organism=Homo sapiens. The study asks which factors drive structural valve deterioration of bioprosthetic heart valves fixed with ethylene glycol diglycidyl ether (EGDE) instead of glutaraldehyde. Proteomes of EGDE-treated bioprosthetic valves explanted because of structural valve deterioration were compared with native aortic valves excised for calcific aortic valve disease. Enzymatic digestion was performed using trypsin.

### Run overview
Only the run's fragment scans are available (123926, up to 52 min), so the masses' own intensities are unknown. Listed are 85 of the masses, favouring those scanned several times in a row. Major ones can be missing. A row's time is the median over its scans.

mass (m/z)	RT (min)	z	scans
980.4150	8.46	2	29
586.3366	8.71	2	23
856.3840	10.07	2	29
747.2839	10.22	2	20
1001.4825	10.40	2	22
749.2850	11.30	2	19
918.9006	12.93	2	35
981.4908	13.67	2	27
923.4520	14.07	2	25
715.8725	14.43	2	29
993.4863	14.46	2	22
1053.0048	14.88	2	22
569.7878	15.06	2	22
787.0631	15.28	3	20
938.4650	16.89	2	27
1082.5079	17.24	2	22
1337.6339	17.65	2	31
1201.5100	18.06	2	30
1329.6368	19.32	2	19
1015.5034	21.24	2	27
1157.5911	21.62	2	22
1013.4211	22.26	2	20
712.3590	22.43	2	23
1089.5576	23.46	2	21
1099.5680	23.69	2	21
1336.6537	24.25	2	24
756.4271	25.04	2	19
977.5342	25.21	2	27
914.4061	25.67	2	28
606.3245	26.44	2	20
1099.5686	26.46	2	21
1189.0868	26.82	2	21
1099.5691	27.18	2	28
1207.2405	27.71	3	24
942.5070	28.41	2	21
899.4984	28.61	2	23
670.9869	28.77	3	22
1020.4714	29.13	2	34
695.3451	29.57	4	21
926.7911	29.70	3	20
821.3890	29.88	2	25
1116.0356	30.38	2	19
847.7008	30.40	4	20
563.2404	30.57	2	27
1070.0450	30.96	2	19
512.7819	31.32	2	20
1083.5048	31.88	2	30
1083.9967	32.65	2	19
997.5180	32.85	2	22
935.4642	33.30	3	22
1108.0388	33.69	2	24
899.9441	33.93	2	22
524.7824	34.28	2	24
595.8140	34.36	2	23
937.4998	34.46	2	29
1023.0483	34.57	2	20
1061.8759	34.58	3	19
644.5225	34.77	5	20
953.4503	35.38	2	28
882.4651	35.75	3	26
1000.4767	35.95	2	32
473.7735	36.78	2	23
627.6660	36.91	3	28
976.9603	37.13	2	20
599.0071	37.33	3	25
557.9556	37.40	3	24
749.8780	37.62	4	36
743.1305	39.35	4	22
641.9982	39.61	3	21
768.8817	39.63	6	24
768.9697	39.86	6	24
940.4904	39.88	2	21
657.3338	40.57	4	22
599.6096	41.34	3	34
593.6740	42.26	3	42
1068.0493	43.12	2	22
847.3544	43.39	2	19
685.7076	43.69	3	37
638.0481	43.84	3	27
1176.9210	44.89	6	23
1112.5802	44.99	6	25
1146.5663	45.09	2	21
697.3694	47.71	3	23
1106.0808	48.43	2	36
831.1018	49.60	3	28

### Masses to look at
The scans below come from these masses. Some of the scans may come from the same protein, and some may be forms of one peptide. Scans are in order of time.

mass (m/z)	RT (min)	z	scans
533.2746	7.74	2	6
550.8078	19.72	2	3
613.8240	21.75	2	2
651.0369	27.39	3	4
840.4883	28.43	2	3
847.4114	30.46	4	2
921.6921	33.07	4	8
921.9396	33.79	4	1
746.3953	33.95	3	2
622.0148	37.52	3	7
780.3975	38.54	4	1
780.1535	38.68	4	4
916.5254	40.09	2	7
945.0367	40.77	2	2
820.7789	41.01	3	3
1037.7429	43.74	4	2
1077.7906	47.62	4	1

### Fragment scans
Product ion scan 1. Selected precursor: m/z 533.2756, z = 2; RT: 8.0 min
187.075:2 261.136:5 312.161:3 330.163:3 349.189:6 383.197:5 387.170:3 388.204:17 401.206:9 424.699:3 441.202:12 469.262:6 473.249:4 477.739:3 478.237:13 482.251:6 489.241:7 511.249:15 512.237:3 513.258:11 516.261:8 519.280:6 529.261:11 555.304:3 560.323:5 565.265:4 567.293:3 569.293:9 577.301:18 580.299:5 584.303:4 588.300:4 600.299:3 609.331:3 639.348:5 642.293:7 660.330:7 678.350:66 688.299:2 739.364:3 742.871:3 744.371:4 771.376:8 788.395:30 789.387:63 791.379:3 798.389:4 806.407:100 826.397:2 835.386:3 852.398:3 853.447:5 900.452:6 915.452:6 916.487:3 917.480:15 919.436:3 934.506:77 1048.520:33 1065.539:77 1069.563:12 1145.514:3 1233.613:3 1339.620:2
Best hit: MKQTVEAMK
Confidence in the match: high
Not ruled out: -
Fragment annotation: [(330.163, "int(TVE)"), (349.189, "y3"), (388.204, "b3"), (401.206, "int(TVEA)"), (478.237, "y4"), (489.241, "b4"), (577.301, "y5"), (660.330, "y6-18"), (678.350, "y6"), (771.376, "b7-17"), (788.395, "b7"), (789.387, "y7-17"), (806.407, "y7"), (916.487, "y8-18"), (917.480, "y8-17"), (919.436, "b8"), (934.506, "y8"), (1065.539, "prec")]

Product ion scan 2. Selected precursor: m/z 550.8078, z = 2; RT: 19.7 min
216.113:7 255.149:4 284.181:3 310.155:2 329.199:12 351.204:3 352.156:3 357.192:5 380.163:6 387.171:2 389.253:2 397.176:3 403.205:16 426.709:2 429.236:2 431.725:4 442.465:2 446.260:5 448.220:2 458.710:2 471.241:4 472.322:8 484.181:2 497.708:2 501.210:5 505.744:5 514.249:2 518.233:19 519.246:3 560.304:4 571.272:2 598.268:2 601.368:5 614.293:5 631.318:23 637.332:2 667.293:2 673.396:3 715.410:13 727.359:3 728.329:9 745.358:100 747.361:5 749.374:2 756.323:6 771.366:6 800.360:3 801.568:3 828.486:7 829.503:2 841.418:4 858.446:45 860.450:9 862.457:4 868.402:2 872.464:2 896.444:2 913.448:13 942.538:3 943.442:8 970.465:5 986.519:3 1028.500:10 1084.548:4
Best hit: GTNINEALLR
Confidence in the match: fairly high
Not ruled out: -
Fragment annotation: [(472.322, "y4"), (601.368, "y5"), (715.410, "y6"), (828.486, "y7"), (942.538, "y8")]

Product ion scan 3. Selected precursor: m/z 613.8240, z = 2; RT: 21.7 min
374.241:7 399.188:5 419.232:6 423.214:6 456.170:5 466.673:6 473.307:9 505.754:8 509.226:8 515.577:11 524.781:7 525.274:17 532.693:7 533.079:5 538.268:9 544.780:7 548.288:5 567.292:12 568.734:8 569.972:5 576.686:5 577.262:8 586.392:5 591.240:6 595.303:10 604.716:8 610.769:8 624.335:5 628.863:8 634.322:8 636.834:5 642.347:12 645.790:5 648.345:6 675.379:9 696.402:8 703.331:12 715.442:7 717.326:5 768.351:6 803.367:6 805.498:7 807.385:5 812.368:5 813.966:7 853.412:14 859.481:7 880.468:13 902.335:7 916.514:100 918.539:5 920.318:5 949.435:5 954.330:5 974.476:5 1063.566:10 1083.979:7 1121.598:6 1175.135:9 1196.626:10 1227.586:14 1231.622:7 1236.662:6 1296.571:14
Best hit: YFGGSEIVVAGK
Confidence in the match: high
Not ruled out: -
Fragment annotation: [(374.241, "y4"), (473.307, "y5"), (586.392, "y6"), (715.442, "y7"), (853.412, "b8"), (859.481, "y9"), (916.514, "y10"), (1063.566, "y11")]

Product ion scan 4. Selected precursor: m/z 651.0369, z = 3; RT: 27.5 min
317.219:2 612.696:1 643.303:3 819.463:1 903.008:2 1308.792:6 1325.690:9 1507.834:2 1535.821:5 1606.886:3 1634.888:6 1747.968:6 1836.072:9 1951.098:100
Best hit: DRIEEIRLEGNPIVLGK
Confidence in the match: fairly high
Not ruled out: -
Fragment annotation: [(317.219, "y3"), (612.696, "y16^3+"), (643.303, "b5"), (903.008, "b16^2+"), (1308.792, "y12"), (1325.690, "b11"), (1507.834, "a13"), (1535.821, "b13"), (1606.886, "a14"), (1634.888, "b14"), (1747.968, "b15"), (1836.072, "y16"), (1951.098, "prec")]

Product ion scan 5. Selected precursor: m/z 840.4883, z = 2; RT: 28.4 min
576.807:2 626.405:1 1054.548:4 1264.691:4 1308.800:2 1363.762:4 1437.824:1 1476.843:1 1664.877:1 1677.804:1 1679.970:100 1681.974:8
Against scan 4, this peptide measures about 271.13 Da lighter. Shared peaks include that scan's y12. Moved by the same mass: that scan's b11 to 1054.548 (b9 here), b13 to 1264.691 (b11 here), b14 to 1363.762 (b12 here), b15 to 1476.843 (b13 here).
Best hit: IEEIRLEGNPIVLGK
Confidence in the match: fairly high
Not ruled out: -
Fragment annotation: [(1054.548, "b9"), (1264.691, "b11"), (1308.800, "y12"), (1363.762, "b12"), (1476.843, "b13"), (1679.970, "prec")]

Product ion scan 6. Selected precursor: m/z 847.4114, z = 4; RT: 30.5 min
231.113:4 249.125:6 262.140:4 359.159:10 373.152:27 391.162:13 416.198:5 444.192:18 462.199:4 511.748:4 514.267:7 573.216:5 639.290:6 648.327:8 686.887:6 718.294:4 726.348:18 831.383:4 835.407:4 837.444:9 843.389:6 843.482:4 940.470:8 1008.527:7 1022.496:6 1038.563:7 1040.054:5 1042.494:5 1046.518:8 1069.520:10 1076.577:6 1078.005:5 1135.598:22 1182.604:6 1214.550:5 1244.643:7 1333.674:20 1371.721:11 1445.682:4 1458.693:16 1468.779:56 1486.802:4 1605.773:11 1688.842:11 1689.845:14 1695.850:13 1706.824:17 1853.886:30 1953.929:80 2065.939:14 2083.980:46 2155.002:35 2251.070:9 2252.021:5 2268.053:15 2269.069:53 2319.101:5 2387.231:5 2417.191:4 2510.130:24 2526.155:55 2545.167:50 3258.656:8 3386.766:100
Best hit: none found

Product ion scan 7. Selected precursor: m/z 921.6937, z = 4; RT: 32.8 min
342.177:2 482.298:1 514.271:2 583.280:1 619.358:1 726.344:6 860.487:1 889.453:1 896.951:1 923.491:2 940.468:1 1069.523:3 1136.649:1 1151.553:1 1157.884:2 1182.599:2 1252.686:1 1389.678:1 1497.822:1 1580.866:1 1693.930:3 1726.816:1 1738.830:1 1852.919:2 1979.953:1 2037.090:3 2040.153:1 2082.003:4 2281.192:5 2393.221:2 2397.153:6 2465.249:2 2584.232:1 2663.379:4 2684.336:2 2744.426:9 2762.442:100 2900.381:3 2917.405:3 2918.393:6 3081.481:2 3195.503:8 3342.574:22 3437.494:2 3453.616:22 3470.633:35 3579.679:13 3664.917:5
Best hit: NVQFNYPHTSVTDVTQNNFHNYFGGSEIVVAGK
Confidence in the match: fairly high
Not ruled out: -
Fragment annotation: [(342.177, "b3"), (1726.816, "y31-18^2+"), (1738.830, "y16"), (1852.919, "y17"), (2082.003, "y19"), (2397.153, "y22"), (2684.336, "y25"), (2900.381, "y27-18"), (2918.393, "y27"), (3081.481, "y28"), (3195.503, "y29"), (3342.574, "y30"), (3453.616, "y31-17"), (3470.633, "y31")]
Looks chimeric with: VPTAIHQLYLDSNKIETIPNGYFK [z=3] - b5 482.298, b6 619.358, b10 1136.649, b15 1693.930, b18 2037.090

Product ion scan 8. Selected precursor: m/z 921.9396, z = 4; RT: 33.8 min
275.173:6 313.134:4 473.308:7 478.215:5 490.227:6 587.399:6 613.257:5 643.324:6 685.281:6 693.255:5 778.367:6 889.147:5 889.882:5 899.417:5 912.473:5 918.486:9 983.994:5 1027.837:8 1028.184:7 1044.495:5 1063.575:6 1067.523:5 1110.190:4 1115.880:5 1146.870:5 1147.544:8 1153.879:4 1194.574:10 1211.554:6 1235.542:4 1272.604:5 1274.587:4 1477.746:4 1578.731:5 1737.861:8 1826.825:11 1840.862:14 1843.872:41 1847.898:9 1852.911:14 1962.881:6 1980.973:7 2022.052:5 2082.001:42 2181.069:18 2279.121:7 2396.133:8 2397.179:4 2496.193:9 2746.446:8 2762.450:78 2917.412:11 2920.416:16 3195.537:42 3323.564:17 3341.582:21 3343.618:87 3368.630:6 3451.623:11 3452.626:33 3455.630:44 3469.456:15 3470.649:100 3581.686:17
Best hit: N[Deamidated]VQFNYPHTSVTDVTQNNFHNYFGGSEIVVAGK
Confidence in the match: low
Not ruled out: NVQ[Deamidated]FNYPHTSVTDVTQNNFHNYFGGSEIVVAGK (very low); NVQFN[Deamidated]YPHTSVTDVTQNNFHNYFGGSEIVVAGK (very low)
Positional isomers that this scan does not fully resolve.
Fragment annotation (top candidate): [(275.173, "y3"), (473.308, "y5"), (490.227, "b4"), (1027.837, "y28^3+"), (1063.575, "y11"), (1477.746, "y14"), (1852.911, "y17"), (1980.973, "y18"), (2082.001, "y19"), (2181.069, "y20"), (2397.179, "y22"), (2496.193, "y23"), (3195.537, "y29"), (3452.626, "y31-18"), (3470.649, "y31")]

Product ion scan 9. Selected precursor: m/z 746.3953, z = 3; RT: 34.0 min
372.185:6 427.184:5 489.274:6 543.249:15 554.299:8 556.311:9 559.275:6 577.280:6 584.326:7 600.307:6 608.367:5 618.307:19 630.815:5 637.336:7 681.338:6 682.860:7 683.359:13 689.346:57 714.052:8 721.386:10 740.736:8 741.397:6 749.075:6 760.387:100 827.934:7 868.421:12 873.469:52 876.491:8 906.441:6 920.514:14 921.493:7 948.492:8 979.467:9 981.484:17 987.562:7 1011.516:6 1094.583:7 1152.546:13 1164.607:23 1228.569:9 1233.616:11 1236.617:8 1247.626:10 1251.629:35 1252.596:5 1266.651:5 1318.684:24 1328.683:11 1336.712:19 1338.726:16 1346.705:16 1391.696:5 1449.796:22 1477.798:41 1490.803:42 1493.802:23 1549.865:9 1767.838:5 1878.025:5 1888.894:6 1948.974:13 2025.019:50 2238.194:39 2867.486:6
Best hit: VLEELHKAEDSLLAAEEAAAK
Confidence in the match: high
Not ruled out: -
Fragment annotation: [(372.185, "y8-17^2+"), (489.274, "y5"), (584.326, "b5"), (600.307, "y6-18"), (618.307, "y6"), (682.860, "b12^2+"), (689.346, "y7"), (721.386, "b6"), (760.387, "y8"), (873.469, "y9"), (920.514, "b8"), (948.492, "y18^2+"), (1164.607, "b10"), (1233.616, "b11-18"), (1251.629, "b11"), (1346.705, "b12-18"), (1449.796, "a13"), (1477.798, "b13"), (1948.974, "b18"), (2025.019, "y19")]

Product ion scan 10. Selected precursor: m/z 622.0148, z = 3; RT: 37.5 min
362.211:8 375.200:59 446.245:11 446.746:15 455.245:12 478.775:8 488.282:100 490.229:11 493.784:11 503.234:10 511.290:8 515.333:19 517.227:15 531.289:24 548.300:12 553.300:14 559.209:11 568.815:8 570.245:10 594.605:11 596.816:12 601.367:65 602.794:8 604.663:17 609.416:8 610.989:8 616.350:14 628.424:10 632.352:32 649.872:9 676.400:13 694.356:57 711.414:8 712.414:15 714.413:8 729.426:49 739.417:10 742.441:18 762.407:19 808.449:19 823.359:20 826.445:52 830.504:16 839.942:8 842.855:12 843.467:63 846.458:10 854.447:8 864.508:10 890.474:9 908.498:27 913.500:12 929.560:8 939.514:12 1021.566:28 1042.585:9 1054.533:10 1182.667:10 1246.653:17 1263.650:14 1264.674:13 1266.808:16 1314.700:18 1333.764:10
Best hit: KLW[Dioxidation]AYLTINQLLAER
Confidence in the match: fairly high
Not ruled out: -
Fragment annotation: [(375.200, "y3"), (478.775, "y8^2+"), (488.282, "y4"), (511.290, "b8^2+"), (531.289, "b4"), (601.367, "y5"), (616.350, "prec-17^3+"), (632.352, "b10^2+"), (694.356, "b5"), (711.414, "y6-18"), (729.426, "y6"), (826.445, "y7-17"), (843.467, "y7"), (890.474, "b7-18"), (908.498, "b7"), (939.514, "y8-17"), (1021.566, "b8"), (1246.653, "b10-17"), (1263.650, "b10"), (1333.764, "y11")]

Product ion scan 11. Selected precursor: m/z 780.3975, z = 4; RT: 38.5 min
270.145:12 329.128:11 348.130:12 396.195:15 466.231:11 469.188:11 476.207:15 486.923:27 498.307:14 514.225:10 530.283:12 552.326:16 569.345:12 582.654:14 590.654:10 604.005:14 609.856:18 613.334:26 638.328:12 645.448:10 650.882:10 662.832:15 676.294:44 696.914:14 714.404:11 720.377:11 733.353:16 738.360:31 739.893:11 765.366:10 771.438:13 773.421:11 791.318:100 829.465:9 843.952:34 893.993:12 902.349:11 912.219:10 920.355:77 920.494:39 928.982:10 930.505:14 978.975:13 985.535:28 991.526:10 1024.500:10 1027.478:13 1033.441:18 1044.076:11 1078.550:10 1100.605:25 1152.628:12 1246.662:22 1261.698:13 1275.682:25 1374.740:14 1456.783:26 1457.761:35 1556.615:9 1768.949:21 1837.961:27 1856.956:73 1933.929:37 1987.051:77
Best hit: SILQMSLDHHIVTPLTSLVIEN[Deamidated]EAGDER
Confidence in the match: fairly high
Not ruled out: -
Fragment annotation: [(476.207, "y4"), (638.328, "b11^2+"), (676.294, "y6"), (765.366, "y14-17^2+"), (773.421, "b7"), (791.318, "y7"), (893.993, "b16^2+"), (902.349, "y8-18"), (920.355, "y8"), (928.982, "b17-17^2+"), (985.535, "b18-17^2+"), (1033.441, "y9"), (1374.740, "b12"), (1457.761, "b13-18"), (1768.949, "b16-18"), (1856.956, "b17-17"), (1987.051, "b18")]

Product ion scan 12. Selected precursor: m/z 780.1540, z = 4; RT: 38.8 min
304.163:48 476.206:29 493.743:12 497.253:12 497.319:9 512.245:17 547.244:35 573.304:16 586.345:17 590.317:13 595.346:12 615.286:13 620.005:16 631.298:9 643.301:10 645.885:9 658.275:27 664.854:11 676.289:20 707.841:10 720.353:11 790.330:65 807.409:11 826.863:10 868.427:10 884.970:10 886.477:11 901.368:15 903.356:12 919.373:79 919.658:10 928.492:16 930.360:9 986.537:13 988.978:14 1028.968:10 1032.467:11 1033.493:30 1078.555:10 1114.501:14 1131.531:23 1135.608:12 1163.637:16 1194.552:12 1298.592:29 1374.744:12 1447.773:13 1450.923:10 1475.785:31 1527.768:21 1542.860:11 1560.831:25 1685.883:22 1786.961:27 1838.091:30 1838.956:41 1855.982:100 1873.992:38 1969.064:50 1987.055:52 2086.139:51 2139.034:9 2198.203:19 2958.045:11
Compared with scan 11, this peptide measures about 0.97 Da lighter. Shared peaks include scan 11's b12, b18, y4 and y6. Moved by the same mass: that scan's y7 to 790.330, y8 to 919.373, y9 to 1032.467.
Best hit: SILQMSLDHHIVTPLTSLVIENEAGDER
Confidence in the match: high
Not ruled out: -
Fragment annotation: [(304.163, "y2"), (476.206, "y4"), (547.244, "y5"), (573.304, "b5"), (643.301, "b6-17"), (658.275, "y6-18"), (676.289, "y6"), (707.841, "y13-18^2+"), (790.330, "y7"), (884.970, "b16-18^2+"), (901.368, "y8-18"), (919.373, "y8"), (928.492, "b17-18^2+"), (1032.467, "y9"), (1114.501, "y10-17"), (1131.531, "y10"), (1374.744, "b12"), (1447.773, "a13"), (1475.785, "b13"), (1527.768, "y14-18"), (1685.883, "b15"), (1786.961, "b16"), (1855.982, "b17-18"), (1873.992, "b17"), (1969.064, "b18-18"), (1987.055, "b18"), (2086.139, "b19")]

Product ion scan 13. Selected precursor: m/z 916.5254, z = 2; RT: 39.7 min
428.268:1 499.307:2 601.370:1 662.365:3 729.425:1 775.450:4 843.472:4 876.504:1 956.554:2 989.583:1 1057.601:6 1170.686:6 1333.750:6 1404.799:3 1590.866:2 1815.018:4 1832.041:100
Relative to scan 10, the neutral mass is about 31.99 Da lighter. The peaks in common include that scan's y5, y6, y7 and y11. Shifted by that mass: scan 10's b4 to 499.307, b5 to 662.365, b7 to 876.504, b8 to 989.583.
Best hit: KLWAYLTINQLLAER
Confidence in the match: high
Not ruled out: -
Fragment annotation: [(428.268, "b3"), (499.307, "b4"), (601.370, "y5"), (662.365, "b5"), (729.425, "y6"), (775.450, "b6"), (843.472, "y7"), (876.504, "b7"), (956.554, "y8"), (989.583, "b8"), (1057.601, "y9"), (1170.686, "y10"), (1333.750, "y11"), (1404.799, "y12"), (1590.866, "y13"), (1832.041, "prec")]

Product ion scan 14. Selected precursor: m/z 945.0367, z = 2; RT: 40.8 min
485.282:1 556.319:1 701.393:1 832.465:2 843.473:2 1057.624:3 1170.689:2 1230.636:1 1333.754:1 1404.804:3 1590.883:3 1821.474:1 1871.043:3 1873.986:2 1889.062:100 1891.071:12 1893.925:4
Best hit: [Carbamidomethyl]-KLWAYLTINQLLAER
Confidence in the match: very low
Not ruled out: K[Carbamidomethyl]LWAYLTINQLLAER (very low)
Positional isomers that this scan does not fully resolve.
Fragment annotation (top candidate): [(485.282, "b3"), (556.319, "b4"), (701.393, "b11^2+"), (832.465, "b6"), (843.473, "y7"), (1170.689, "y10"), (1333.754, "y11"), (1404.804, "y12"), (1590.883, "y13"), (1889.062, "prec")]

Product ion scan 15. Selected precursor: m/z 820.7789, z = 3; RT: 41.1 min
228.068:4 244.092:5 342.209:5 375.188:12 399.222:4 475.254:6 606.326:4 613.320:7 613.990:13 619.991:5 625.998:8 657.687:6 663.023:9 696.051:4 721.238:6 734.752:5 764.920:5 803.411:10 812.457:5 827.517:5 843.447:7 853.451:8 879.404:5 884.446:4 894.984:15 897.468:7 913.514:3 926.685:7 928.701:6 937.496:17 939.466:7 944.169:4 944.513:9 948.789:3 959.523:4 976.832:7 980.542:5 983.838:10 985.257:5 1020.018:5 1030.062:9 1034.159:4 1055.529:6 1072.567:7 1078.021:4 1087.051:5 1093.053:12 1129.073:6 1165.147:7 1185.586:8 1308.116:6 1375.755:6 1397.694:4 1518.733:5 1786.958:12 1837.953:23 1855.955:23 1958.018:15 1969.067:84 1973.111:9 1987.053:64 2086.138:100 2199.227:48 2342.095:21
Best hit: no confident match

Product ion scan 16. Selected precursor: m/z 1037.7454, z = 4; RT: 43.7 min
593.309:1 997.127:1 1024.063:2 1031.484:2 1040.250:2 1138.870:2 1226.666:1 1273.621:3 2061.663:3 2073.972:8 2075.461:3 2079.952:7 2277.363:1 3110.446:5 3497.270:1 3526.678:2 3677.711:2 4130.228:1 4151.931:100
Best hit: LYAGSTVKC[Carbamidomethyl]DYENVPTTVFTPLEYGAC[Carbamidomethyl]GLSEEKAVEK, carrying a sodium ion in place of a proton (+21.982 Da) at an undetermined site
Confidence in the match: low
Not ruled out: -
Fragment annotation: nothing assigned

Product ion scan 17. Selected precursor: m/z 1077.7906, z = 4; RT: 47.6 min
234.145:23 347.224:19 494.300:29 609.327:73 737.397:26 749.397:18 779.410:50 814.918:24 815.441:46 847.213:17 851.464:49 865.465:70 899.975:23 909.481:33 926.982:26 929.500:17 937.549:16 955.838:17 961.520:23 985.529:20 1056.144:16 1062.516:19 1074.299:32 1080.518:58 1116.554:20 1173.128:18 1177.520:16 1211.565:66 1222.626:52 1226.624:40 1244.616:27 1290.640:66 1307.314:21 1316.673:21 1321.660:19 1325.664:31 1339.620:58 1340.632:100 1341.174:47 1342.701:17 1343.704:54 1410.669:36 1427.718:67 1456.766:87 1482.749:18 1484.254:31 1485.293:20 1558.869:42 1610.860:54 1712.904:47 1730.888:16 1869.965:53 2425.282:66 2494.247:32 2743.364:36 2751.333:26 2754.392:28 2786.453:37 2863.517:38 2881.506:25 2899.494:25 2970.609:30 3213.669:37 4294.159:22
Best hit: FDPAKLDQIESVITATSAN[Ammonia-loss]TQLVLETLAQM[Oxidation]DDLQDFLSK
Confidence in the match: very low
Not ruled out: FDPAKLDQIESVITATSANTQLVLETLAQ[Ammonia-loss]M[Oxidation]DDLQDFLSK (very low); FDPAKLDQIESVITATSANTQ[Ammonia-loss]LVLETLAQM[Oxidation]DDLQDFLSK (very low)
Positional isomers that this scan does not fully resolve.
Fragment annotation (top candidate): [(234.145, "y2"), (347.224, "y3"), (494.300, "y4"), (609.327, "y5"), (737.397, "y6"), (779.410, "b14^2+"), (814.918, "b15^2+"), (865.465, "b16^2+"), (899.975, "b17-18^2+"), (1062.516, "y9-18"), (1080.518, "y9"), (1226.624, "b11-18"), (1244.616, "b11"), (1325.664, "b12-18"), (1340.632, "y24^2+"), (1343.704, "b12"), (1456.766, "b13"), (1610.860, "b15-18"), (1712.904, "b16-17"), (1869.965, "b18-18"), (2751.333, "y25")]

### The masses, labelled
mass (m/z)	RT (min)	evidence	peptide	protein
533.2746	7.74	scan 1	MKQTVEAMK	ITIH2
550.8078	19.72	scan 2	GTNINEALLR	ITIH2
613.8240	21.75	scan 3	YFGGSEIVVAGK	ITIH2
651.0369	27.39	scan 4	DRIEEIRLEGNPIVLGK	OGN
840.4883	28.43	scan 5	IEEIRLEGNPIVLGK	OGN
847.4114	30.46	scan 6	unassigned	-
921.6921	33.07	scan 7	NVQFNYPHTSVTDVTQNNFHNYFGGSEIVVAGK	ITIH2
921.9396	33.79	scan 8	N[Deamidated]VQFNYPHTSVTDVTQNNFHNYFGGSEIVVAGK (only a guess)	ITIH2, if the peptide is right
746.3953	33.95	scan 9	VLEELHKAEDSLLAAEEAAAK	TPM1
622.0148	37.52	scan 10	KLW[Dioxidation]AYLTINQLLAER	ITIH2
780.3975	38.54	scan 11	SILQMSLDHHIVTPLTSLVIEN[Deamidated]EAGDER	ITIH2
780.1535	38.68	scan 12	SILQMSLDHHIVTPLTSLVIENEAGDER	ITIH2
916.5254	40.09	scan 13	KLWAYLTINQLLAER	ITIH2
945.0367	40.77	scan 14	[Carbamidomethyl]-KLWAYLTINQLLAER (only a guess)	ITIH2, if the peptide is right
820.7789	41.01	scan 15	unassigned	-
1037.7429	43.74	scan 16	LYAGSTVKC[Carbamidomethyl]DYENVPTTVFTPLEYGAC[Carbamidomethyl]GLSEEKAVEK and a sodium ion in place of a proton (+21.982 Da), position not fixed by the fragments (only a guess)	TXNRD1, if the peptide is right
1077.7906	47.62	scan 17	FDPAKLDQIESVITATSAN[Ammonia-loss]TQLVLETLAQM[Oxidation]DDLQDFLSK (only a guess)	ITIH2, if the peptide is right

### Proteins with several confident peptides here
- Scans 1, 2, 3, 7, 10, 11, 12 and 13: 6 peptides of Inter-alpha-trypsin inhibitor heavy chain H2 (ITIH2, P19823). These scans cover residues 326-334, 385-394, 500-532, 582-596 and 611-638 of its 946 residues. Scans 8, 14 and 17 may belong here too.
- Scans 4 and 5: 2 peptides of Mimecan (OGN, P20774). These scans cover residues 265-281 of its 298 residues.